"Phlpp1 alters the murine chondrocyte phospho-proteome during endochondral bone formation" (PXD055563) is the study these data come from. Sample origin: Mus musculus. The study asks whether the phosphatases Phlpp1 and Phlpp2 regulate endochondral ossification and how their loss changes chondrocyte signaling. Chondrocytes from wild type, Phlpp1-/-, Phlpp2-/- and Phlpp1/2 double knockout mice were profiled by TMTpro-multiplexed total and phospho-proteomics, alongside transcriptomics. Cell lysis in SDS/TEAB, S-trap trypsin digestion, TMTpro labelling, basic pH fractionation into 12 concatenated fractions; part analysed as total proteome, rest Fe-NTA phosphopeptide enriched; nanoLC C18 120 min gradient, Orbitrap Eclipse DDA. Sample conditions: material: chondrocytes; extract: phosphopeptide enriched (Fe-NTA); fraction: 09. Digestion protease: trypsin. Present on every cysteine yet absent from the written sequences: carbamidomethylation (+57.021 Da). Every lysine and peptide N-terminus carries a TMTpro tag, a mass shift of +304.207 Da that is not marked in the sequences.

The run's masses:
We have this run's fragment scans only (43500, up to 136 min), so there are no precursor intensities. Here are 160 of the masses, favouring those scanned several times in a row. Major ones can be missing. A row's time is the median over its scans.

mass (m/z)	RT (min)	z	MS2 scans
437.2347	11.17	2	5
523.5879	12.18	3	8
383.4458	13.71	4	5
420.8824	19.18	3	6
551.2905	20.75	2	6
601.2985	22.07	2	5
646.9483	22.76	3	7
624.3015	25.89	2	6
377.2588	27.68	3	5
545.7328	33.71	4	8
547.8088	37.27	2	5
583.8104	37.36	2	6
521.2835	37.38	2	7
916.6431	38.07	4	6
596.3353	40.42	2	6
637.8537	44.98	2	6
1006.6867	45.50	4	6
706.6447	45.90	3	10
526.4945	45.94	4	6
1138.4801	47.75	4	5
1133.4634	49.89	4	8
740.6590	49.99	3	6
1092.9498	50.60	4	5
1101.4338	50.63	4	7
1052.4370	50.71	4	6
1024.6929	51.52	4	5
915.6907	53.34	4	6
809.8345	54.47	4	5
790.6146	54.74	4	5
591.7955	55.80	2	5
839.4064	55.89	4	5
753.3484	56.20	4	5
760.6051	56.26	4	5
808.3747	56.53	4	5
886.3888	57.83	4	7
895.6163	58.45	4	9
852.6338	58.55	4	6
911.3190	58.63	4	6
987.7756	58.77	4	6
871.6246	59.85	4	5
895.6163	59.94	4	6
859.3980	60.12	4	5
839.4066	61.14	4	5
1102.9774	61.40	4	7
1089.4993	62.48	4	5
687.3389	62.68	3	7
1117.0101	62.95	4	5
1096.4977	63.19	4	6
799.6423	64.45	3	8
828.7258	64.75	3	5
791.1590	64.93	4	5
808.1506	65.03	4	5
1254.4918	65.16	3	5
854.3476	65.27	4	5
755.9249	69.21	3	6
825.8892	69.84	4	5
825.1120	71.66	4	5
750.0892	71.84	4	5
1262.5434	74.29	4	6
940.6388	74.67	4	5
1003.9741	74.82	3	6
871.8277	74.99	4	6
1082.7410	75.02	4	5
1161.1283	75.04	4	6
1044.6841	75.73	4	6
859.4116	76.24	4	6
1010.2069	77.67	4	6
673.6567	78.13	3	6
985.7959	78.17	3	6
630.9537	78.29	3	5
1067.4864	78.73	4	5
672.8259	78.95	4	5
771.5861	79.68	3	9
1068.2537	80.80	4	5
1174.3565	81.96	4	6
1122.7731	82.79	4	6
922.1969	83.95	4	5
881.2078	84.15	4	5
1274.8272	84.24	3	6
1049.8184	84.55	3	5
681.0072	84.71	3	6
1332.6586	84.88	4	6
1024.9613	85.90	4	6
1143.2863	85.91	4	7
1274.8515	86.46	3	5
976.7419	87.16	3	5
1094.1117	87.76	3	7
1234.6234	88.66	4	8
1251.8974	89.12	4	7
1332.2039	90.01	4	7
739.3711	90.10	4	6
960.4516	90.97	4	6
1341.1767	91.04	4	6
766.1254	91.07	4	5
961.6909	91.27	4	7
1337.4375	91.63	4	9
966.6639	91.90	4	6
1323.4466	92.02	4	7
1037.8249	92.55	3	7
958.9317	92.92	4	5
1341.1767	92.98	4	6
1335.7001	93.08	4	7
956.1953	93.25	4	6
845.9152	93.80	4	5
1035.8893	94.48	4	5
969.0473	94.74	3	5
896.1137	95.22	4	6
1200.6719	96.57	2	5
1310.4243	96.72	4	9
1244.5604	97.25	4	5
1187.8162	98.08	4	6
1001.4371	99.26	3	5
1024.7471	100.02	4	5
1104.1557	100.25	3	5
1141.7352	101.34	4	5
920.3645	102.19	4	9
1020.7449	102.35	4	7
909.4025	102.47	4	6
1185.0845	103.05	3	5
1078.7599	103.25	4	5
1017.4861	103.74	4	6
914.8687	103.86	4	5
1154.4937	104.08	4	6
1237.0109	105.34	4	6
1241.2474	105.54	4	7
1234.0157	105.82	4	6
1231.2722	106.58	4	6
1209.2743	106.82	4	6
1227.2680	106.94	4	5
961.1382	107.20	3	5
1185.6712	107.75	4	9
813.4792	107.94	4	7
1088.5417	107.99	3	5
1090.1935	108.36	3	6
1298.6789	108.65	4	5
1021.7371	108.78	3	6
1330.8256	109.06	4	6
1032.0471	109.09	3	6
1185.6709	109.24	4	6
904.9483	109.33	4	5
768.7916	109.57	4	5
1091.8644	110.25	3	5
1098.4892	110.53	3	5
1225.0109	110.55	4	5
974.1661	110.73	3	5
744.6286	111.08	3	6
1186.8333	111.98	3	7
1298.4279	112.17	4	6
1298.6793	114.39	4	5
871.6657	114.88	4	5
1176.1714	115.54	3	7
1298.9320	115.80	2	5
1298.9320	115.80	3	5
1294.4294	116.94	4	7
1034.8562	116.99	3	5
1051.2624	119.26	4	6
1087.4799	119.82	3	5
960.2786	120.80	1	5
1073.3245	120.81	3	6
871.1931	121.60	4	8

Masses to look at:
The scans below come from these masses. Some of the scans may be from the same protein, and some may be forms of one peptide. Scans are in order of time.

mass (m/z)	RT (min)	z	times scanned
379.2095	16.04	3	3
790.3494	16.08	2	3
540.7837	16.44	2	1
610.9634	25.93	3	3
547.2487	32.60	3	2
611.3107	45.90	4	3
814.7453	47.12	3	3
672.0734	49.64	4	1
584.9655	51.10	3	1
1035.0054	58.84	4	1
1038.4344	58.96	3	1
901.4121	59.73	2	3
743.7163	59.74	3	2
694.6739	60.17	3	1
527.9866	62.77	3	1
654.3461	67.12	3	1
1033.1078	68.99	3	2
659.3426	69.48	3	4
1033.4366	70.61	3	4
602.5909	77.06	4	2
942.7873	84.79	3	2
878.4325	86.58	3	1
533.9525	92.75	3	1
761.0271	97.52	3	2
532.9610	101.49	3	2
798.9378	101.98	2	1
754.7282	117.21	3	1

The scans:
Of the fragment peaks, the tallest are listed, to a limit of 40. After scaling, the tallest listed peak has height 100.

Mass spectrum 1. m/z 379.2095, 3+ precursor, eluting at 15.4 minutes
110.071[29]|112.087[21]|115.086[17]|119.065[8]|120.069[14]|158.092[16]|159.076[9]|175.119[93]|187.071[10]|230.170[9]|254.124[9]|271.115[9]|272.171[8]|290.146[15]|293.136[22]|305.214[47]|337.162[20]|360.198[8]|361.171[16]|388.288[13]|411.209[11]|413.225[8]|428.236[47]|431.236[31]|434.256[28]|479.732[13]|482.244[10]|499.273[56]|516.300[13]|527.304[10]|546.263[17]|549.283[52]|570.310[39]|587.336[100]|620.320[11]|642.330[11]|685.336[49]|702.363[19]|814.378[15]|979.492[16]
Explained peaks:
* 175.119 = y1 +R
* 516.300 = y4 +ANR
* 587.336 = y5 +A
* 702.363 = y6 +D
* 434.256 = b1 +E
* 549.283 = b2 +D
* 620.320 = b3 +A
* 158.092 = y1-NH3
* 428.236 = y3-NH3
* 499.273 = y4-NH3
* 570.310 = y5-NH3
* 685.336 = y6-NH3
* 159.076 = int. DA-CO
* 187.071 = int. DA
* 413.225 = int. AANR
* 112.087 = immonium R-NH3
* 305.214 = whole tag
Call: EDAANRR (probable, 95%)
Source protein: Gelsolin (Gsn, P13020)

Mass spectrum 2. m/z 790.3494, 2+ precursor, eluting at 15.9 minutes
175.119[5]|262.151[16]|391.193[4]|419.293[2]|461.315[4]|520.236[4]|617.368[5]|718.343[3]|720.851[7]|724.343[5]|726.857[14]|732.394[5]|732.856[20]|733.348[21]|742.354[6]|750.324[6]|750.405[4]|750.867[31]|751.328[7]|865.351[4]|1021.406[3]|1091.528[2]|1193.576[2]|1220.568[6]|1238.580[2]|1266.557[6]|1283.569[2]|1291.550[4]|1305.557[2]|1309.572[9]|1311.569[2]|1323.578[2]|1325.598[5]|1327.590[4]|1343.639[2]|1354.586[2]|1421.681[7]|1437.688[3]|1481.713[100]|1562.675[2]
Explained peaks:
* 175.119 = y1 +R
* 262.151 = y2 +S
* 391.193 = y3 +E
* 520.236 = y4 +E
* 750.324 = y6 +TE
* 865.351 = y7 +D
* 461.315 = b1 +R
* 1021.406 = y9-H3PO4
* 617.368 = b3-H3PO4
* 732.394 = b4-H3PO4
* 1091.528 = b7-H3PO4
* 1220.568 = b8-H3PO4
Call: RSS[+79.9663]DTEEESR (uncertain, 60%); alternatively RS[+79.9663]SDTEEESR (outside chance, 35%)
The doubt is over which residue is modified.
Source protein: Serine/Arginine-related protein 53 (Rsrc1, Q9DBU6)

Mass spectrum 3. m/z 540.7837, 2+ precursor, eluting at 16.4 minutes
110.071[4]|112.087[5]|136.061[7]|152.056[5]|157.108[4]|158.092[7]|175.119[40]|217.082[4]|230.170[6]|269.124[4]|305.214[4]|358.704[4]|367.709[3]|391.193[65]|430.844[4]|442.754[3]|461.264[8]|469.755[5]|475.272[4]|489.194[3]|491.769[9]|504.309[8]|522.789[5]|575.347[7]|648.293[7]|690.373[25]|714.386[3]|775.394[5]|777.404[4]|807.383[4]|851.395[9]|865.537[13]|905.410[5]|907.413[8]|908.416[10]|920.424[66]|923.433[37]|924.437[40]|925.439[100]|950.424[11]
Explained peaks:
* 175.119 = y1 +R
* 391.193 = y3 +SE
* 648.293 = y6 +AAD
* 504.309 = b2 +QA
* 575.347 = b3 +A
* 690.373 = b4 +D
* 777.404 = b5 +S
* 157.108 = y1-H2O
* 158.092 = y1-NH3
* 489.194 = y4-NH3
* 112.087 = immonium R-NH3
* 305.214 = whole tag
Call: QAADSER (secure, 99%)
Source protein: Cytoskeleton-associated protein 4 (Ckap4, Q8BMK4)

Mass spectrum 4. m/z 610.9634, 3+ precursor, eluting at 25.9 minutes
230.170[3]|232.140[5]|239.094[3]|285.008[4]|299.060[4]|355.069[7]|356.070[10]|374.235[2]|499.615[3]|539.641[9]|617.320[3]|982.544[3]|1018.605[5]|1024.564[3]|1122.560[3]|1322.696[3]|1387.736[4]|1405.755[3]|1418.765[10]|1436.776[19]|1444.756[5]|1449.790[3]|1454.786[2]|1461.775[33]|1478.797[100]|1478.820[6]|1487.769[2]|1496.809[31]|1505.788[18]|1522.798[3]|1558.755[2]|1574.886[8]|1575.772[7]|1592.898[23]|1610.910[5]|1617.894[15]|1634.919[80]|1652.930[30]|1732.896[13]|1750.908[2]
Explained peaks:
* 232.140 = y2 +GR
* 1018.605 = y6-H3PO4
* 617.320 = b3-H3PO4
Call: S[+79.9663]QDRKS[+79.9663]EGR (probable, 90%)
Source protein: Scaffold attachment factor B2 (Safb2, Q80YR5)

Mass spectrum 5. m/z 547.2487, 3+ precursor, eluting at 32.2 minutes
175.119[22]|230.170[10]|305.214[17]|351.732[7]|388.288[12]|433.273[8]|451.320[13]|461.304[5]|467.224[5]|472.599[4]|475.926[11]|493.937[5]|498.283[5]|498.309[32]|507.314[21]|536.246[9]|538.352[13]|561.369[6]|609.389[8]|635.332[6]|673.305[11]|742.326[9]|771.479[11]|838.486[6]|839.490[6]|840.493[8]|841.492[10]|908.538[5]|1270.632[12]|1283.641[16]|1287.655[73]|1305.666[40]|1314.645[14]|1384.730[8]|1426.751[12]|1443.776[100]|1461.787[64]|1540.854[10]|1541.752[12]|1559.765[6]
Explained peaks:
* 175.119 = y1 +R
* 467.224 = y3 +YE
* 433.273 = b1 +Q
* 351.732 = b3^2 +LR
* 536.246 = y4-H3PO4
* 673.305 = y5-H3PO4
* 771.479 = b4-H3PO4
* 908.538 = b5-H3PO4
* 305.214 = whole tag
Call: QLRS[+79.9663]HS[+79.9663]YER (probable, 90%)
Source protein: Serine/Arginine-related protein 53 (Rsrc1, Q9DBU6)

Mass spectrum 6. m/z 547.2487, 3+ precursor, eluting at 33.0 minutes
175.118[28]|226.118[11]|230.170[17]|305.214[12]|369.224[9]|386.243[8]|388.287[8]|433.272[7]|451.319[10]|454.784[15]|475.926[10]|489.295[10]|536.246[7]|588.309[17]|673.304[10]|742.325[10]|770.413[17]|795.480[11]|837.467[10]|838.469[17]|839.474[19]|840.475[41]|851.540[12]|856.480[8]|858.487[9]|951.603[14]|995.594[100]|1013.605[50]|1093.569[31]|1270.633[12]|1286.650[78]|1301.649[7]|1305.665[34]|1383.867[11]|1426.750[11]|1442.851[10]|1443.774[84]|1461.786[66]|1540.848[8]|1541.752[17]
Explained peaks:
* 175.118 = y1 +R
* 433.272 = b1 +Q
* 536.246 = y4-H3PO4
* 673.304 = y5-H3PO4
* 386.243 = b4-H3PO4^2
* 305.214 = whole tag
Call: QLRS[+79.9663]HS[+79.9663]YER (probable, 90%)
Source protein: Serine/Arginine-related protein 53 (Rsrc1, Q9DBU6)

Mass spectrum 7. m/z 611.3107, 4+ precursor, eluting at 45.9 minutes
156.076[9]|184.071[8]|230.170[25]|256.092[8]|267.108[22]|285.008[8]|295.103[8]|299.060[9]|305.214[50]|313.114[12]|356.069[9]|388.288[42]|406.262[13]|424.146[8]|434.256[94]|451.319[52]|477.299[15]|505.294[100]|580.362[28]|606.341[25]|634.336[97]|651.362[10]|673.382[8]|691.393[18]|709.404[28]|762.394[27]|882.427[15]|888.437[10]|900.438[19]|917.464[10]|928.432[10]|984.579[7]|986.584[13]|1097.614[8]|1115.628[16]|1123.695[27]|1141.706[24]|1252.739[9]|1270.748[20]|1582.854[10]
Explained peaks:
* 451.319 = y1 +K
* 580.362 = y2 +E
* 709.404 = y3 +E
* 1141.706 = y4 +K
* 1270.748 = y5 +E
* 434.256 = b1 +E
* 505.294 = b2 +A
* 634.336 = b3 +E
* 762.394 = b4 +Q
* 691.393 = y3-H2O
* 1123.695 = y4-H2O
* 1252.739 = y5-H2O
* 1582.854 = y9-H3PO4
* 888.437 = b6-H3PO4
* 406.262 = a1
* 477.299 = a2
* 606.341 = a3
* 305.214 = whole tag
Call: EAEQGS[+79.9663]GEEKEEK (secure, 99%)
Source protein: ATP-binding cassette sub-family F member 1 (Abcf1, Q6P542)

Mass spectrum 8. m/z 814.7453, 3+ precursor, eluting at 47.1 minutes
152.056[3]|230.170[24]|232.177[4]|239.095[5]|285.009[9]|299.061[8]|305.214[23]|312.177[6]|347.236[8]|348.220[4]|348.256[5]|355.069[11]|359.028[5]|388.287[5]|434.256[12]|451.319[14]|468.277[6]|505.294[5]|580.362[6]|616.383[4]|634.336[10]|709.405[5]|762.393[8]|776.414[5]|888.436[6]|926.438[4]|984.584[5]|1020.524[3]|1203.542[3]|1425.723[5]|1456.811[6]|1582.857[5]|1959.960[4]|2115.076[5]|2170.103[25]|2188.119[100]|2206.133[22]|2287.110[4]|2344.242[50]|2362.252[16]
Same neutral mass as scan 7, in a different charge state. The peaks in common include that scan's b1, b2, b3, b4, y1, y2 and y3.
Explained peaks:
* 451.319 = y1 +K
* 580.362 = y2 +E
* 709.405 = y3 +E
* 1456.811 = y7
* 434.256 = b1 +E
* 505.294 = b2 +A
* 634.336 = b3 +E
* 762.393 = b4 +Q
* 1582.857 = y9-H3PO4
* 888.436 = b6-H3PO4
* 1203.542 = b9-H3PO4
* 305.214 = whole tag
Call: EAEQGS[+79.9663]GEEKEEK (secure, 99%)
Source protein: ATP-binding cassette sub-family F member 1 (Abcf1, Q6P542)

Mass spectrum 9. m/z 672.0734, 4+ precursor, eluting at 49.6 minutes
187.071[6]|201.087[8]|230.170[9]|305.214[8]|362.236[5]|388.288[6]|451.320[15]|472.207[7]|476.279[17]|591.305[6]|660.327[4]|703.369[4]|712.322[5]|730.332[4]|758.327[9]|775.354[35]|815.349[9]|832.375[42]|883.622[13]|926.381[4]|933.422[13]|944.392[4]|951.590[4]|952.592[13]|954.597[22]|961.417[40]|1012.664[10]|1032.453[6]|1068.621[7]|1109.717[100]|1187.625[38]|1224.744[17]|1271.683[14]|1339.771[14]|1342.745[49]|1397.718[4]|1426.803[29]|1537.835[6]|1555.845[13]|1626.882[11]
Explained peaks:
* 451.320 = y1 +K
* 883.622 = y2 +K
* 1012.664 = y3 +E
* 1109.717 = y4 +P
* 1224.744 = y5 +D
* 1339.771 = y6 +D
* 1426.803 = y7 +S
* 1555.845 = y8 +E
* 1626.882 = y9 +A
* 775.354 = y15^3
* 362.236 = b1 +G
* 476.279 = b2 +N
* 591.305 = b3 +D
* 1537.835 = y8-H2O
* 660.327 = b4-H3PO4
* 832.375 = b6-H3PO4
* 961.417 = b7-H3PO4
* 1032.453 = b8-H3PO4
* 187.071 = int. GE
* 201.087 = int. EA
* 305.214 = whole tag
Call: GNDS[+79.9663]DGEAESDDPEKK (secure, 99%)
Source protein: Vacuolar protein sorting-associated protein 4B (Vps4b, P46467)

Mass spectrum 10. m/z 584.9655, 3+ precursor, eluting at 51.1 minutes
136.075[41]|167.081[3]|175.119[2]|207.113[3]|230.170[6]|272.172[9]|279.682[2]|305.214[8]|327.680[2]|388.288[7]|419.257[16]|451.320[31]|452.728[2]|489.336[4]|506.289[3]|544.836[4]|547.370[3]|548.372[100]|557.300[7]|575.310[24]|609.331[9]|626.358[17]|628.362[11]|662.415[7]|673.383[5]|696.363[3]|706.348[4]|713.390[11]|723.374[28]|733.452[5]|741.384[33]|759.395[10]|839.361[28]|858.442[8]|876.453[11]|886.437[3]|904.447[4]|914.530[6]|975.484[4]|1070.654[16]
Explained peaks:
* 451.320 = y1 +K
* 548.372 = y2 +P
* 662.415 = y3 +N
* 733.452 = y4 +A
* 419.257 = b1 +N
* 506.289 = b2 +S
* 575.310 = b3-H3PO4
* 759.395 = b5-H3PO4
* 839.361 = b5-H2O
* 136.075 = immonium Y
* 305.214 = whole tag
Call: NSS[+79.9663]PSYANPK (secure, 98%)
Source protein: Raftlin-2 (Rftn2, Q8CHX7)

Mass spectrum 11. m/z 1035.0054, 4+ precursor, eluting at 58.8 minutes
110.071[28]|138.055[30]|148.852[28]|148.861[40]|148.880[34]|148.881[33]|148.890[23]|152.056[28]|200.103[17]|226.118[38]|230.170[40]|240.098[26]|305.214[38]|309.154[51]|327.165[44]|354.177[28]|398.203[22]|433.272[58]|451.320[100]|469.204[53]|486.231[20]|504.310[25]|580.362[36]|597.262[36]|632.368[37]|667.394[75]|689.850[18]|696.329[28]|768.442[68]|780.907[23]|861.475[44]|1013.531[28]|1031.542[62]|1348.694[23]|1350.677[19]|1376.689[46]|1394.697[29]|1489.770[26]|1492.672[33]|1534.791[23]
Explained peaks:
* 451.320 = y1 +K
* 580.362 = y2 +E
* 667.394 = y3 +S
* 768.442 = y4 +T
* 433.272 = b1 +Q
* 504.310 = b2 +A
* 632.368 = b3 +Q
* 861.475 = b5 +TQ
* 1492.672 = b10
* 1350.677 = y9-H2O
* 1031.542 = b7-H3PO4
* 1394.697 = b10-H3PO4
* 200.103 = int. AQ
* 226.118 = int. PQ
* 309.154 = int. PTQ-H2O
* 327.165 = int. PTQ
* 354.177 = int. PQQ
* 398.203 = int. PTQA
* 469.204 = int. PQQD
* 597.262 = int. PQQDQ
* 696.329 = int. PQQDQV
* 110.071 = immonium H
* 305.214 = whole tag
Call: QAQTQTS[+79.9663]PEHLAPQQDQVPTQAQSQEQTSEK (favoured, 70%); alternatively QAQTQT[+79.9663]SPEHLAPQQDQVPTQAQSQEQTSEK (outside chance, 15%)
The doubt is over which residue is modified.
Source protein: Matrin-type domain-containing protein (Ciz1, Q3TMV1)

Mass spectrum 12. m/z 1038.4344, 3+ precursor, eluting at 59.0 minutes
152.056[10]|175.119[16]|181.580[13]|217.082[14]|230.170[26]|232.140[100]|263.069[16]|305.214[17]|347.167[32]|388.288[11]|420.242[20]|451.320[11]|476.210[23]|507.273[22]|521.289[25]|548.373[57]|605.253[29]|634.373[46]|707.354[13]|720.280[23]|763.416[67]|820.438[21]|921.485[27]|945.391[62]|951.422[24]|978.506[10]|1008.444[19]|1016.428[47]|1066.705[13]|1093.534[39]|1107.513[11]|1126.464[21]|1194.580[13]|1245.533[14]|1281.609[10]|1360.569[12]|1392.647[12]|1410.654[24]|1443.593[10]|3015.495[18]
Explained peaks:
* 175.119 = y1 +R
* 232.140 = y2 +G
* 420.242 = b1 +D
* 521.289 = b2 +T
* 634.373 = b3 +L
* 763.416 = b4 +E
* 820.438 = b5 +G
* 921.485 = b6 +T
* 978.506 = b7 +G
* 1093.534 = b8 +D
* 1194.580 = b9 +T
* 1281.609 = b10 +S
* 1410.654 = b11 +E
* 720.280 = y13-H2O^2
* 1392.647 = b11-H2O
* 217.082 = int. DT
* 263.069 = int. M[+15.9949]D
* 305.214 = whole tag
Call: DTLEGTGDTSEVM[+15.9949]DTQAGS[+79.9663]VDEENGR (uncertain, 55%); alternatively DTLEGTGDTSEVM[+15.9949]DT[+79.9663]QAGSVDEENGR (outside chance, 30%)
The doubt is over which residue is modified.
Source protein: Set1/Ash2 histone methyltransferase complex subunit ASH2 (Ash2l, Q91X20)

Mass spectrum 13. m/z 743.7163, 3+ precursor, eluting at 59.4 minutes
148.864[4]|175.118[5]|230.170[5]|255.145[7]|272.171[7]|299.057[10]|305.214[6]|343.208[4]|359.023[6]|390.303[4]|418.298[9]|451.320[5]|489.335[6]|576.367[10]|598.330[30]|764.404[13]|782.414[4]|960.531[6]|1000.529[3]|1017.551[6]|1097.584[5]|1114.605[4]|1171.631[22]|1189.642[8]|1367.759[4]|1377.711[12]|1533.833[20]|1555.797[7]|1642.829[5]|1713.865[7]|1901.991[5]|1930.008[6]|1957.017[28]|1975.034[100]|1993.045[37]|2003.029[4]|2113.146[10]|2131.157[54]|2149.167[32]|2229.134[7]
Explained peaks:
* 175.118 = y1 +R
* 272.171 = y2 +P
* 343.208 = y3 +A
* 598.330 = y6 +PGT
* 418.298 = b1 +L
* 489.335 = b2 +A
* 576.367 = b3 +S
* 960.531 = b7
* 1017.551 = b8 +G
* 1114.605 = b9 +P
* 1367.759 = b11 +PR
* 255.145 = y2-NH3
* 764.404 = y8-H3PO4
* 1171.631 = y12-H3PO4
* 1555.797 = y16-H3PO4
* 1642.829 = y17-H3PO4
* 1713.865 = y18-H3PO4
* 1533.833 = b13-H3PO4
* 390.303 = a1
* 2229.134 = precursor
* 305.214 = whole tag
Call: LASPSAEGPPRPS[+79.9663]PGTAPR (secure, 99%)
Source protein: Target of Myb1 membrane trafficking protein (Tom1, O88746)

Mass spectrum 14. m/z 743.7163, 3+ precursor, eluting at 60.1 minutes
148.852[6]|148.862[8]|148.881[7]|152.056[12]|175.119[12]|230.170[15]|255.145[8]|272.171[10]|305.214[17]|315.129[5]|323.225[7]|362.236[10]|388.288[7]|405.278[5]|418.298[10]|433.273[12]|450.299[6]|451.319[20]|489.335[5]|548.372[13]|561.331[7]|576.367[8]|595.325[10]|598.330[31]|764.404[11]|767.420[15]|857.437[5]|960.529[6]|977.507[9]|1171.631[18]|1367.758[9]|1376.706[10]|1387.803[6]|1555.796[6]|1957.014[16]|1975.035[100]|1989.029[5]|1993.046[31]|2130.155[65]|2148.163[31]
The same precursor as scan 13. The peaks in common include scan 13's b1, b2, b3, b7, b11, y1, y2 and y6.
Explained peaks:
* 175.119 = y1 +R
* 272.171 = y2 +P
* 598.330 = y6
* 418.298 = b1 +L
* 489.335 = b2 +A
* 576.367 = b3 +S
* 960.529 = b7
* 1367.758 = b11
* 255.145 = y2-NH3
* 764.404 = y8-H3PO4
* 1171.631 = y12-H3PO4
* 1555.796 = y16-H3PO4
* 857.437 = y18-H3PO4^2
* 767.420 = b13-H3PO4^2
* 548.372 = a3
* 305.214 = whole tag
Call: LASPSAEGPPRPS[+79.9663]PGTAPR (probable, 90%)
Source protein: Target of Myb1 membrane trafficking protein (Tom1, O88746)

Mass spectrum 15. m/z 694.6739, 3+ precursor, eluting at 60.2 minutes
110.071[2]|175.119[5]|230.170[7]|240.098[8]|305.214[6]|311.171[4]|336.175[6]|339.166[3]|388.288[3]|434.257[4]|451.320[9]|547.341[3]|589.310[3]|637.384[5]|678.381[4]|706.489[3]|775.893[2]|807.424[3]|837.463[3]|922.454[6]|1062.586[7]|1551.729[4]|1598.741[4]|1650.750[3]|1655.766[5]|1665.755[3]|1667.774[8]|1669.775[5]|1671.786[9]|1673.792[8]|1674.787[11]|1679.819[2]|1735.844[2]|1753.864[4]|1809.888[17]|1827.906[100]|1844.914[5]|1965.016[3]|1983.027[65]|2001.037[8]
Explained peaks:
* 451.320 = y1 +K
* 637.384 = y3 +GE
* 837.463 = y5 +AE
* 434.257 = b1 +E
* 547.341 = b2 +L
* 678.381 = b3 +M
* 807.424 = b4 +E
* 922.454 = b5 +D
* 1062.586 = y7-H3PO4
* 589.310 = y8-H3PO4^2
* 775.893 = y11-H3PO4^2
* 305.214 = whole tag
Call: ELMEDS[+79.9663]RAEGEK (probable, 90%)
Source protein: Sushi domain containing 5 (Susd5, G3UW60)

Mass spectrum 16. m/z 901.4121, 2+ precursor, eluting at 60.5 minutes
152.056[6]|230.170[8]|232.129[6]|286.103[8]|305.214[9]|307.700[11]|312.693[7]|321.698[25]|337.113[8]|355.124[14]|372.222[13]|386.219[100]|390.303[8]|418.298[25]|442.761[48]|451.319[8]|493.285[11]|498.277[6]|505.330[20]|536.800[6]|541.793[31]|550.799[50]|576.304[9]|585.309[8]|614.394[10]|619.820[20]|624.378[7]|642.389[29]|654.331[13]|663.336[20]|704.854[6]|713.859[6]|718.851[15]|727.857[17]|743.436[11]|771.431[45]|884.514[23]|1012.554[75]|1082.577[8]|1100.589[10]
Explained peaks:
* 232.129 = y2 +VN
* 418.298 = b1 +I
* 505.330 = b2 +S
* 642.389 = b3 +H
* 771.431 = b4 +E
* 884.514 = b5 +L
* 1100.589 = b7 +ES
* 550.799 = b7^2
* 624.378 = b3-H2O
* 498.277 = b6-H2O^2
* 1082.577 = b7-H2O
* 541.793 = b7-H2O^2
* 585.309 = b8-H3PO4^2
* 390.303 = a1
* 614.394 = a3
* 743.436 = a4
* 305.214 = whole tag
Call: ISHELESS[+79.9663]SSEVN (uncertain, 40%); alternatively ISHELES[+79.9663]SSSEVN (outside chance, 20%); alternatively ISHELESSS[+79.9663]SEVN (outside chance, 20%); alternatively ISHELESSSS[+79.9663]EVN (outside chance, 15%)
The doubt is over which residue is modified.
Source protein: Osteopontin (Spp1, P10923)

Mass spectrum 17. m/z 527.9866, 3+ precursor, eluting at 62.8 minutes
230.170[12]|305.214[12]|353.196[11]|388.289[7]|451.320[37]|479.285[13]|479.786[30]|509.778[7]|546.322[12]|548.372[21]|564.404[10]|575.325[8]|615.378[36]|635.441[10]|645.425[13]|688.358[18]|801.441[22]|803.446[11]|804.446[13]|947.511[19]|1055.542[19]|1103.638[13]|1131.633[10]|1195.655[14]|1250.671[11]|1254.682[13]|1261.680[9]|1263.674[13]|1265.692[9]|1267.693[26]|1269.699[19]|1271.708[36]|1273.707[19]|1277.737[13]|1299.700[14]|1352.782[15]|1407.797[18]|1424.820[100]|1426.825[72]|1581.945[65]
Explained peaks:
* 451.320 = y1 +K
* 564.404 = y2 +L
* 635.441 = y3 +A
* 353.196 = b3^2 +ERD
* 947.511 = b5 +IE
* 509.778 = b6^2 +A
* 1131.633 = b7 +L
* 688.358 = b3-NH3
* 801.441 = b4-NH3
* 1103.638 = a7
* 1581.945 = precursor
* 305.214 = whole tag
Call: ERDIEALK (secure, 99%)
Source protein: Cytoskeleton-associated protein 4 (Ckap4, Q8BMK4)

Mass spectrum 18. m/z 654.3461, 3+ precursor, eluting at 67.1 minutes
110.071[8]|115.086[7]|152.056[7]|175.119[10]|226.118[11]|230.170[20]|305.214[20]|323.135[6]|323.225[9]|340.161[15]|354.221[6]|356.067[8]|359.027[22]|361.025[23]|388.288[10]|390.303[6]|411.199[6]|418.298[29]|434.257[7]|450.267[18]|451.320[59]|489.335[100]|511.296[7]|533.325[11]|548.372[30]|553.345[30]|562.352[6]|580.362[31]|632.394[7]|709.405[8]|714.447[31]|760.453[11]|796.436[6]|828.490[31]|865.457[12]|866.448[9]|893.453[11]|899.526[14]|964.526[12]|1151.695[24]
Explained peaks:
* 451.320 = y1 +K
* 580.362 = y2 +E
* 709.405 = y3 +E
* 796.436 = y4 +S
* 418.298 = b1 +L
* 489.335 = b2 +A
* 714.447 = b4 +PQ
* 828.490 = b5 +N
* 899.526 = b6 +A
* 562.352 = y2-H2O
* 865.457 = y5-H3PO4
* 964.526 = y6-H3PO4
* 390.303 = a1
* 226.118 = int. PQ
* 340.161 = int. PQN
* 411.199 = int. APQN
* 305.214 = whole tag
Call: LAPQNAVS[+79.9663]SEEK (probable, 95%); alternatively LAPQNAVSS[+79.9663]EEK (outside chance, 5%)
The doubt is over which residue is modified.
Source protein: Osteopontin (Spp1, P10923)

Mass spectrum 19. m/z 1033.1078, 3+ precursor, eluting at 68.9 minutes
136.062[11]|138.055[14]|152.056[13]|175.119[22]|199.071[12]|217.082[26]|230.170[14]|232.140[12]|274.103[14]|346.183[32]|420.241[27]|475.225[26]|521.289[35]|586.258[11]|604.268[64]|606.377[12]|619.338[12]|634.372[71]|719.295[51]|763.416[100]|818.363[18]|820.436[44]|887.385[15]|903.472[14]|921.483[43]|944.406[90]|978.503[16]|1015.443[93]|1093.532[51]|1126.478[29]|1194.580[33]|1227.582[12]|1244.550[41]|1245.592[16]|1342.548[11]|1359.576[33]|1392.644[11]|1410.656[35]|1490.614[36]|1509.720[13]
Explained peaks:
* 175.119 = y1 +R
* 232.140 = y2 +G
* 346.183 = y3 +N
* 475.225 = y4 +E
* 604.268 = y5 +E
* 719.295 = y6 +D
* 818.363 = y7 +V
* 420.241 = b1 +D
* 521.289 = b2 +T
* 634.372 = b3 +L
* 763.416 = b4 +E
* 820.436 = b5 +G
* 921.483 = b6 +T
* 978.503 = b7 +G
* 1093.532 = b8 +D
* 1194.580 = b9 +T
* 1410.656 = b11 +SE
* 1509.720 = b12 +V
* 586.258 = y5-H2O
* 887.385 = y8-H3PO4
* 944.406 = y9-H3PO4
* 1015.443 = y10-H3PO4
* 1244.550 = y12-H3PO4
* 1359.576 = y13-H3PO4
* 1490.614 = y14-H3PO4
* 903.472 = b6-H2O
* 1392.644 = b11-H2O
* 606.377 = a3
* 199.071 = int. DT-H2O
* 217.082 = int. DT
* 274.103 = int. TGD
Call: DTLEGTGDTSEVMDTQAGS[+79.9663]VDEENGR (secure, 99%)
Source protein: Set1/Ash2 histone methyltransferase complex subunit ASH2 (Ash2l, Q91X20)

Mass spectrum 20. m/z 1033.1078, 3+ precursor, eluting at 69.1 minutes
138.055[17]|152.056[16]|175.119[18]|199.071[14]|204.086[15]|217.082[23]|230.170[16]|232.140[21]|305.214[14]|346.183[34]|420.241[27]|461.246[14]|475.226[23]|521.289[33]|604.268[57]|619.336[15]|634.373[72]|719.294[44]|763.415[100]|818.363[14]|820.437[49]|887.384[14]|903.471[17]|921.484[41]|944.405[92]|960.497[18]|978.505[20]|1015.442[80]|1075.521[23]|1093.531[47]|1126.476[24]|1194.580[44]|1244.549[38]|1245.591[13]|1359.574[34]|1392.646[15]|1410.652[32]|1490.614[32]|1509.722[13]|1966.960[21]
The same precursor as scan 19 and at about the same time. The peaks in common include that scan's b12, y1, y2, y3, y4, y5, y6 and y7.
Explained peaks:
* 175.119 = y1 +R
* 232.140 = y2 +G
* 346.183 = y3 +N
* 475.226 = y4 +E
* 604.268 = y5 +E
* 719.294 = y6 +D
* 818.363 = y7 +V
* 420.241 = b1 +D
* 521.289 = b2 +T
* 634.373 = b3 +L
* 763.415 = b4 +E
* 820.437 = b5 +G
* 921.484 = b6 +T
* 978.505 = b7 +G
* 1093.531 = b8 +D
* 1194.580 = b9 +T
* 1410.652 = b11 +SE
* 1509.722 = b12 +V
* 887.384 = y8-H3PO4
* 944.405 = y9-H3PO4
* 1015.442 = y10-H3PO4
* 1244.549 = y12-H3PO4
* 1359.574 = y13-H3PO4
* 1490.614 = y14-H3PO4
* 903.471 = b6-H2O
* 960.497 = b7-H2O
* 1075.521 = b8-H2O
* 1392.646 = b11-H2O
* 199.071 = int. DT-H2O
* 217.082 = int. DT
* 305.214 = whole tag
Call: DTLEGTGDTSEVMDTQAGS[+79.9663]VDEENGR (secure, 99%)
Source protein: Set1/Ash2 histone methyltransferase complex subunit ASH2 (Ash2l, Q91X20)

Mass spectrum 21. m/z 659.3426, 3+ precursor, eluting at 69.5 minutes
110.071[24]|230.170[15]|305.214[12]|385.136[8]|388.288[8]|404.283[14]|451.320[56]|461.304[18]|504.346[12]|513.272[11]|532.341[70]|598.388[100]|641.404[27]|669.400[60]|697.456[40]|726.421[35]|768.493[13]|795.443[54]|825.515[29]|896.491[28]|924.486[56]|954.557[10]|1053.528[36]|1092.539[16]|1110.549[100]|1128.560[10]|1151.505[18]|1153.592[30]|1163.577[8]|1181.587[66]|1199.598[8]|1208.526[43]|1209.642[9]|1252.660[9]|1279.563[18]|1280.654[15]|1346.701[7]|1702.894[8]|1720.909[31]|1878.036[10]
Explained peaks:
* 451.320 = y1 +K
* 598.388 = y2 +F
* 697.456 = y3 +V
* 768.493 = y4 +A
* 825.515 = y5 +G
* 954.557 = y6 +E
* 404.283 = b1 +V
* 461.304 = b2 +G
* 532.341 = b3 +A
* 669.400 = b4 +H
* 726.421 = b5 +G
* 1151.505 = b8 +S[+79.9663]EE
* 1208.526 = b9 +G
* 1279.563 = b10 +A
* 1209.642 = y9-H3PO4
* 1346.701 = y10-H3PO4
* 795.443 = b6-H3PO4
* 924.486 = b7-H3PO4
* 1053.528 = b8-H3PO4
* 1110.549 = b9-H3PO4
* 1181.587 = b10-H3PO4
* 1280.654 = b11-H3PO4
* 504.346 = a3
* 641.404 = a4
* 110.071 = immonium H
* 305.214 = whole tag
Call: VGAHGS[+79.9663]EEGAVFK (secure, 99%)
Source protein: Cytoskeleton-associated protein 4 (Ckap4, Q8BMK4)

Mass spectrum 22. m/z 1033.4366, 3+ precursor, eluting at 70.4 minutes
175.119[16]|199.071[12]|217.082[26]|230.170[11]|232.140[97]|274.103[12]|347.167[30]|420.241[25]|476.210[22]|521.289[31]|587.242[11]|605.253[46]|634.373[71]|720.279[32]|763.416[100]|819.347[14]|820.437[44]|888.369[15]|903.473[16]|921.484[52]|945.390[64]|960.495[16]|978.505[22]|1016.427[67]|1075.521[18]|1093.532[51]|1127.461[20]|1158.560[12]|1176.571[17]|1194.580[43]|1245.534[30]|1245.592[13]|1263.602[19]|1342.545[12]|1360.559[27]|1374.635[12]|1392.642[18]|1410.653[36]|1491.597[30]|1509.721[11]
Compared with scan 19, this peptide measures about 0.99 Da heavier. The peaks in common include scan 19's b6, b7, b8, b9, b11, b12, y1 and y2. Shifted by that mass: scan 19's y3 to 347.167, y4 to 476.210, y5 to 605.253, y6 to 720.279, y7 to 819.347.
Explained peaks:
* 175.119 = y1 +R
* 232.140 = y2 +G
* 347.167 = y3 +N[+0.9840]
* 476.210 = y4 +E
* 605.253 = y5 +E
* 720.279 = y6 +D
* 819.347 = y7 +V
* 420.241 = b1 +D
* 521.289 = b2 +T
* 634.373 = b3 +L
* 763.416 = b4 +E
* 820.437 = b5 +G
* 921.484 = b6 +T
* 978.505 = b7 +G
* 1093.532 = b8 +D
* 1194.580 = b9 +T
* 1410.653 = b11 +SE
* 1509.721 = b12 +V
* 587.242 = y5-H2O
* 888.369 = y8-H2O
* 945.390 = y9-H2O
* 1016.427 = y10-H2O
* 1245.534 = y12-H3PO4
* 1360.559 = y13-H3PO4
* 1491.597 = y14-H3PO4
* 903.473 = b6-H2O
* 960.495 = b7-H2O
* 1075.521 = b8-H2O
* 1176.571 = b9-H2O
* 1263.602 = b10-H2O
* 1392.642 = b11-H2O
* 199.071 = int. DT-H2O
* 217.082 = int. DT
* 274.103 = int. TGD
Call: DTLEGTGDTSEVMDT[+79.9663]QAGSVDEEN[+0.9840]GR (probable, 90%)
Source protein: Set1/Ash2 histone methyltransferase complex subunit ASH2 (Ash2l, Q91X20)

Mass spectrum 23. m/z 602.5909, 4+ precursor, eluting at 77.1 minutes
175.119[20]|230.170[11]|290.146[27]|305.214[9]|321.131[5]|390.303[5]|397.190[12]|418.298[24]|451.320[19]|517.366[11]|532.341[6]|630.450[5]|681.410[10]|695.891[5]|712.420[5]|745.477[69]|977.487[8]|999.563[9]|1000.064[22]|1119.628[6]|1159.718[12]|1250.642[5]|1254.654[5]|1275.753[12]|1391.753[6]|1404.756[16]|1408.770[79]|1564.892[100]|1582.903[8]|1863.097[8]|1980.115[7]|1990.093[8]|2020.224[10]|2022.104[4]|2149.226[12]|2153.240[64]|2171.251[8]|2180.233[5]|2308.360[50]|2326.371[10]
Explained peaks:
* 175.119 = y1 +R
* 290.146 = y2 +D
* 418.298 = b1 +L
* 517.366 = b2 +V
* 630.450 = b3 +L
* 745.477 = b4 +D
* 1564.892 = y8-H3PO4
* 712.420 = b7-H2O^2
* 2020.224 = b10-H3PO4
* 390.303 = a1
* 305.214 = whole tag
Call: LVLDPKS[+79.9663]KEDDR (secure, 99%)
Source protein: Osteopontin (Spp1, P10923)

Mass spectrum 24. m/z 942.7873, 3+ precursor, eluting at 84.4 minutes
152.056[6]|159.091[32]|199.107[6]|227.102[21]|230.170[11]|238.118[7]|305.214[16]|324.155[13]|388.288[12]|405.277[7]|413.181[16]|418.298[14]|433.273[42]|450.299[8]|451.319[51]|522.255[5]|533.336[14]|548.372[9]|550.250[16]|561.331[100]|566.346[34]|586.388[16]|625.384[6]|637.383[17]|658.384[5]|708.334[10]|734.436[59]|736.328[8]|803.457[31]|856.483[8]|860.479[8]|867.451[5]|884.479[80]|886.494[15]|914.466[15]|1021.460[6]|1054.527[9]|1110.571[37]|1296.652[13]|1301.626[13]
Explained peaks:
* 451.319 = y1 +K
* 566.346 = y2 +D
* 637.383 = y3 +A
* 734.436 = y4 +P
* 433.273 = b1 +Q
* 561.331 = b2 +Q
* 658.384 = b3 +P
* 884.479 = b5 +PE
* 1110.571 = b7 +PE
* 1296.652 = b8 +W
* 803.457 = y5-H3PO4
* 867.451 = b5-NH3
* 405.277 = a1
* 533.336 = a2
* 856.483 = a5
* 199.107 = int. PE-CO
* 227.102 = int. PE
* 324.155 = int. PPE
* 413.181 = int. PEW
* 550.250 = int. PPEPE
* 736.328 = int. PPEPEW
* 159.091 = immonium W
* 305.214 = whole tag
Call: QQPPEPEWIGDGEGTS[+79.9663]PADK (secure, 98%)
Source protein: ATP-binding cassette sub-family F member 1 (Abcf1, Q6P542)

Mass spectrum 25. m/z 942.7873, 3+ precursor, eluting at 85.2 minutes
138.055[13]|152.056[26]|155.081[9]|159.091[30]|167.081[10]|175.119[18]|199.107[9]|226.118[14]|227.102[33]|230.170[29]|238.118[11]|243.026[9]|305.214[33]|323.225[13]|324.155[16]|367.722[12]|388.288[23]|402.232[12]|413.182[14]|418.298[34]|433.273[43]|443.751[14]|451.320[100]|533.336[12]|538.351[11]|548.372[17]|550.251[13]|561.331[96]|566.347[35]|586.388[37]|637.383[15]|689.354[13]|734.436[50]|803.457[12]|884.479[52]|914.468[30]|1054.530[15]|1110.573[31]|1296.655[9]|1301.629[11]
Same precursor as scan 24. The peaks in common include scan 24's b2, b5, b7, b8, y1, y2, y3 and y4.
Explained peaks:
* 451.320 = y1 +K
* 566.347 = y2 +D
* 637.383 = y3 +A
* 734.436 = y4 +P
* 367.722 = y4^2
* 433.273 = b1 +Q
* 561.331 = b2 +Q
* 884.479 = b5 +PPE
* 1110.573 = b7 +PE
* 1296.655 = b8 +W
* 803.457 = y5-H3PO4
* 402.232 = y5-H3PO4^2
* 533.336 = a2
* 199.107 = int. PE-CO
* 226.118 = int. QP
* 227.102 = int. PE
* 324.155 = int. PPE
* 413.182 = int. PEW
* 550.251 = int. PPEPE
* 159.091 = immonium W
* 305.214 = whole tag
Call: QQPPEPEWIGDGEGTS[+79.9663]PADK (secure, 98%)
Source protein: ATP-binding cassette sub-family F member 1 (Abcf1, Q6P542)

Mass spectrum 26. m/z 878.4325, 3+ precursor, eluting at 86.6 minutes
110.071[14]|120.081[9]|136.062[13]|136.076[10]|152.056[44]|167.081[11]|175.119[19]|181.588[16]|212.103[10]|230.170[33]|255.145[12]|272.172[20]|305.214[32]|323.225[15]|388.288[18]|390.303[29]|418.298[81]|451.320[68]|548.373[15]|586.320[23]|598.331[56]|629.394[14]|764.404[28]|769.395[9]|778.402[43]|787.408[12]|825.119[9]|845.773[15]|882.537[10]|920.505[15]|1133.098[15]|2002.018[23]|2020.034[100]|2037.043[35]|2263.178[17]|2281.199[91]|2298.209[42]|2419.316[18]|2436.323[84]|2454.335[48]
Compared with scan 13, the neutral mass is about 404.15 Da heavier. Shared peaks include that scan's b1, y1, y2 and y6.
Explained peaks:
* 175.119 = y1 +R
* 272.172 = y2 +P
* 598.331 = y6
* 418.298 = b1 +L
* 629.394 = b3 +PN
* 255.145 = y2-NH3
* 764.404 = y8-H3PO4
* 920.505 = y9-H3PO4
* 586.320 = y12-H3PO4^2
* 778.402 = y16-H3PO4^2
* 882.537 = b6-H3PO4
* 390.303 = a1
* 845.773 = precursor-H3PO4^3
* 305.214 = whole tag
Call: LPNLAS[+79.9663]PSAEGPPRPS[+79.9663]PGTAPR (probable, 90%)
Source protein: Target of Myb1 membrane trafficking protein (Tom1, O88746)

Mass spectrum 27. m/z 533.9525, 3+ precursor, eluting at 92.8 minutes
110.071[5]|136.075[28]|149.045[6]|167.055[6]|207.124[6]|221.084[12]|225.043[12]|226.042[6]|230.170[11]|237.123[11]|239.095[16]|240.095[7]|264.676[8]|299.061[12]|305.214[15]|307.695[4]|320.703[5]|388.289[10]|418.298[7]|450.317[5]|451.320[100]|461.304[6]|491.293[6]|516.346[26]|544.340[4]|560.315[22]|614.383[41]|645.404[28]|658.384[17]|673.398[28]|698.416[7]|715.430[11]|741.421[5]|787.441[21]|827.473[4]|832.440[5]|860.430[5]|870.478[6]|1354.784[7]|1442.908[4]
Explained peaks:
* 451.320 = y1 +K
* 614.383 = y2 +Y
* 307.695 = y2^2
* 715.430 = y3 +T
* 491.293 = b1 +W
* 560.315 = b2-H3PO4
* 673.398 = b3-H3PO4
* 787.441 = b4-H3PO4
* 136.075 = immonium Y
* 305.214 = whole tag
Call: WS[+79.9663]LNTYK (secure, 99%)
Source protein: Arfaptin-1 (Arfip1, G5E8V9)

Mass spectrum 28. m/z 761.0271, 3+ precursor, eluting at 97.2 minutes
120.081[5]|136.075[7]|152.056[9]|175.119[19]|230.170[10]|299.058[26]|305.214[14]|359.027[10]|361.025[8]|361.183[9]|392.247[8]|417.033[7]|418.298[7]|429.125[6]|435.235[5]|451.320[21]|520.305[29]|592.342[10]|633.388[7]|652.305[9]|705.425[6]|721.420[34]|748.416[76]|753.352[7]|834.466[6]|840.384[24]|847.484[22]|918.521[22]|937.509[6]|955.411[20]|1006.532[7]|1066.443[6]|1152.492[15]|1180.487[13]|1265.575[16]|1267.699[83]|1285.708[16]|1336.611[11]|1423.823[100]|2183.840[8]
Explained peaks:
* 175.119 = y1 +R
* 361.183 = y3 +GE
* 652.305 = y5 +YQ
* 753.352 = y6 +T
* 840.384 = y7 +S
* 955.411 = y8 +D
* 392.247 = b1 +S
* 520.305 = b2 +Q
* 633.388 = b3 +I
* 748.416 = b4 +D
* 847.484 = b5 +V
* 918.521 = b6 +A
* 1066.443 = y9-NH3
* 1152.492 = y10-H3PO4
* 1265.575 = y11-H3PO4
* 1336.611 = y12-H3PO4
* 136.075 = immonium Y
* 305.214 = whole tag
Call: SQIDVALS[+79.9663]QDSTYQGER (secure, 99%)
Source protein: Regulator of nonsense transcripts 1 (Upf1, Q9EPU0)

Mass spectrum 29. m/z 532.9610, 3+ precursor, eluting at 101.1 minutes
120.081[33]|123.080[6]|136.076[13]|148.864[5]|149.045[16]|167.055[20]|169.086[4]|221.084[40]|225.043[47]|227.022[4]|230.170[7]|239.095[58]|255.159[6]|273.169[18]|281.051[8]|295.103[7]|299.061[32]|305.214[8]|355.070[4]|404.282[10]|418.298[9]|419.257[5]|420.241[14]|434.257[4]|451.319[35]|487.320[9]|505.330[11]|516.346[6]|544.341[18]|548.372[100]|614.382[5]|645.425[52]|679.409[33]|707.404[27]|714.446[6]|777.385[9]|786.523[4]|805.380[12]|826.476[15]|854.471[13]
Explained peaks:
* 451.319 = y1 +K
* 548.372 = y2 +P
* 645.425 = y3 +P
* 418.298 = b1 +L
* 805.380 = b4 +S[+79.9663]GY
* 487.320 = b2-H3PO4
* 544.341 = b3-H3PO4
* 707.404 = b4-H3PO4
* 854.471 = b5-H3PO4
* 777.385 = a4
* 120.081 = immonium F
* 136.076 = immonium Y
* 305.214 = whole tag
Call: LS[+79.9663]GYFPPK (secure, 99%)
Source protein: Transcription factor IIIA (Gtf3a, Q8VHT7)

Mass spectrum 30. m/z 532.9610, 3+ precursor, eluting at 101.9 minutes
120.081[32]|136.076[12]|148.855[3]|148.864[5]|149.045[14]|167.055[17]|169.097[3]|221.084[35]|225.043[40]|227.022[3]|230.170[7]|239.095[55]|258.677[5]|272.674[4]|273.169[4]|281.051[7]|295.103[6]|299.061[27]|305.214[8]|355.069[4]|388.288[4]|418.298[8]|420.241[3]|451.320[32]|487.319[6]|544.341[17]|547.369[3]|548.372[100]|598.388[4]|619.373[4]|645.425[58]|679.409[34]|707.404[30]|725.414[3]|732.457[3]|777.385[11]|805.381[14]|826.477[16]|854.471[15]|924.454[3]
Same precursor as scan 29. Shared peaks include that scan's b1, b4, y1, y2 and y3.
Explained peaks:
* 451.320 = y1 +K
* 548.372 = y2 +P
* 645.425 = y3 +P
* 418.298 = b1 +L
* 805.381 = b4 +S[+79.9663]GY
* 487.319 = b2-H3PO4
* 544.341 = b3-H3PO4
* 707.404 = b4-H3PO4
* 854.471 = b5-H3PO4
* 777.385 = a4
* 120.081 = immonium F
* 136.076 = immonium Y
* 305.214 = whole tag
Call: LS[+79.9663]GYFPPK (secure, 99%)
Source protein: Transcription factor IIIA (Gtf3a, Q8VHT7)

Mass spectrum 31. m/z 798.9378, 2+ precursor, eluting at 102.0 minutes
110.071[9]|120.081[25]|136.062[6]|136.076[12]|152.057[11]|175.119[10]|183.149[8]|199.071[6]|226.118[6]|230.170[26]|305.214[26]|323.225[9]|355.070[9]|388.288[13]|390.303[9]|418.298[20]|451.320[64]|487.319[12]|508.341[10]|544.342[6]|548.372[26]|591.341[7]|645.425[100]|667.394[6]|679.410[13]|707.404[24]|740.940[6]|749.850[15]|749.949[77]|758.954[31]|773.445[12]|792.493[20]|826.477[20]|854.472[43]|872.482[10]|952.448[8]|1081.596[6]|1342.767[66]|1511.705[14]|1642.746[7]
Same neutral mass as scan 29, at another charge. Recurring here: that scan's b1, y1, y2 and y3.
Explained peaks:
* 451.320 = y1 +K
* 548.372 = y2 +P
* 645.425 = y3 +P
* 792.493 = y4 +F
* 418.298 = b1 +L
* 952.448 = b5
* 1081.596 = y7-H3PO4
* 487.319 = b2-H3PO4
* 544.342 = b3-H3PO4
* 707.404 = b4-H3PO4
* 854.472 = b5-H3PO4
* 390.303 = a1
* 749.949 = precursor-H3PO4^2
* 120.081 = immonium F
* 136.076 = immonium Y
* 305.214 = whole tag
Call: LS[+79.9663]GYFPPK (secure, 99%)
Source protein: Transcription factor IIIA (Gtf3a, Q8VHT7)

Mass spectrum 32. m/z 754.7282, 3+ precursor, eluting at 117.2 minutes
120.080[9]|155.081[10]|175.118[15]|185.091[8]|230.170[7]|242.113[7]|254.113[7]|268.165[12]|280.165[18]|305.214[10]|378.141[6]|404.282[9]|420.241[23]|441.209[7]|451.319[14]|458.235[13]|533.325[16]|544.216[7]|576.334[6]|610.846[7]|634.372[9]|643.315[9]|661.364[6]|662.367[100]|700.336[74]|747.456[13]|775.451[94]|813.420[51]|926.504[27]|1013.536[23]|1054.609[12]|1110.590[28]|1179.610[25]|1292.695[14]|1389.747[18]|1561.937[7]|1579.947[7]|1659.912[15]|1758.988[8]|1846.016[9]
Explained peaks:
* 175.118 = y1 +R
* 458.235 = y4 +GPE
* 643.315 = y6 +GQ
* 700.336 = y7 +G
* 813.420 = y8 +L
* 926.504 = y9 +L
* 1013.536 = y10 +S
* 1110.590 = y11 +P
* 420.241 = b1 +D
* 533.325 = b2 +L
* 662.367 = b3 +E
* 775.451 = b4 +L
* 441.209 = y4-NH3
* 1179.610 = y12-H3PO4
* 1292.695 = y13-H3PO4
* 1389.747 = y14-H3PO4
* 1054.609 = b7-H3PO4
* 634.372 = a3
* 747.456 = a4
* 155.081 = int. GP
* 185.091 = int. PS
* 378.141 = int. PLS[+79.9663]
* 305.214 = whole tag
Call: DLELPLS[+79.9663]PSLLGGQGPER (secure, 99%)
Source protein: ETS domain-containing protein Elk-1 (Elk1, P41969)

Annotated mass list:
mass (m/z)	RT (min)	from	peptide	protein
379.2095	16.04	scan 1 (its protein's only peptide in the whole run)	EDAANRR	Gsn (rests on one peptide)
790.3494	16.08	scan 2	RSS[+79.9663]DTEEESR (site uncertain)	Rsrc1
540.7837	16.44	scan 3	QAADSER	Ckap4
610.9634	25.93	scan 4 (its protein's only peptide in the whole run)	S[+79.9663]QDRKS[+79.9663]EGR	Safb2 (rests on one peptide)
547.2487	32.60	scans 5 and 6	QLRS[+79.9663]HS[+79.9663]YER	Rsrc1
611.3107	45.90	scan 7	EAEQGS[+79.9663]GEEKEEK	Abcf1
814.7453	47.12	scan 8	EAEQGS[+79.9663]GEEKEEK	Abcf1
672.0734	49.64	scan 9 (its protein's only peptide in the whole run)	GNDS[+79.9663]DGEAESDDPEKK	Vps4b (rests on one peptide)
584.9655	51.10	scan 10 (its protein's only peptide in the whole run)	NSS[+79.9663]PSYANPK	Rftn2 (rests on one peptide)
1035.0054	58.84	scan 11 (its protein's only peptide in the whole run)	QAQTQTS[+79.9663]PEHLAPQQDQVPTQAQSQEQTSEK (site uncertain)	Ciz1 (rests on one peptide)
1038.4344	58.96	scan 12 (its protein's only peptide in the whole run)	DTLEGTGDTSEVM[+15.9949]DTQAGS[+79.9663]VDEENGR (site uncertain)	Ash2l (rests on one peptide)
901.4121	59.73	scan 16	ISHELESS[+79.9663]SSEVN (site uncertain)	Spp1
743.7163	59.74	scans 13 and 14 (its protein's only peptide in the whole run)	LASPSAEGPPRPS[+79.9663]PGTAPR	Tom1 (rests on one peptide)
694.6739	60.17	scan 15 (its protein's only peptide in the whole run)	ELMEDS[+79.9663]RAEGEK	Susd5 (rests on one peptide)
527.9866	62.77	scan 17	ERDIEALK	Ckap4
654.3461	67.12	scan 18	LAPQNAVS[+79.9663]SEEK (site uncertain)	Spp1
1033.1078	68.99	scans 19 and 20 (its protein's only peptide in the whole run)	DTLEGTGDTSEVMDTQAGS[+79.9663]VDEENGR	Ash2l (rests on one peptide)
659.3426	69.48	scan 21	VGAHGS[+79.9663]EEGAVFK	Ckap4
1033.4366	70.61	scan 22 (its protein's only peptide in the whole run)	DTLEGTGDTSEVMDT[+79.9663]QAGSVDEEN[+0.9840]GR	Ash2l (rests on one peptide)
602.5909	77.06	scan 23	LVLDPKS[+79.9663]KEDDR	Spp1
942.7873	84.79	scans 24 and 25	QQPPEPEWIGDGEGTS[+79.9663]PADK	Abcf1
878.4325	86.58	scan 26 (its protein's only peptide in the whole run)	LPNLAS[+79.9663]PSAEGPPRPS[+79.9663]PGTAPR	Tom1 (rests on one peptide)
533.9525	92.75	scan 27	WS[+79.9663]LNTYK	Arfip1
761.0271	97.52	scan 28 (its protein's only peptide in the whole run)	SQIDVALS[+79.9663]QDSTYQGER	Upf1 (rests on one peptide)
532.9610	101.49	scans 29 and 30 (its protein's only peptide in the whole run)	LS[+79.9663]GYFPPK	Gtf3a (rests on one peptide)
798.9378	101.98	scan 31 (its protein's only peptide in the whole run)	LS[+79.9663]GYFPPK	Gtf3a (rests on one peptide)
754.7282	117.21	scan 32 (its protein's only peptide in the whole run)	DLELPLS[+79.9663]PSLLGGQGPER	Elk1 (rests on one peptide)

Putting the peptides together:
- Scans 2, 5 and 6: 2 peptides of Serine/Arginine-related protein 53 (Rsrc1, Q9DBU6). These scans cover residues 4-13 and 56-64 of its 334 residues.
- Scans 3, 17 and 21: 3 peptides of Cytoskeleton-associated protein 4 (Ckap4, Q8BMK4). These scans cover residues 284-291, 320-326 and 362-374 of its 575 residues.
- Scans 7, 8, 24 and 25: 2 peptides of ATP-binding cassette sub-family F member 1 (Abcf1, Q6P542). These scans cover residues 7-26 and 220-232 of its 837 residues.
- Scans 13, 14 and 26: 2 peptides of Target of Myb1 membrane trafficking protein (Tom1, O88746). These scans cover residues 457-478 of its 492 residues.
- Scans 16, 18 and 23: 3 peptides of Osteopontin (Spp1, P10923). These scans cover residues 54-65, 265-276 and 282-294 of its 294 residues.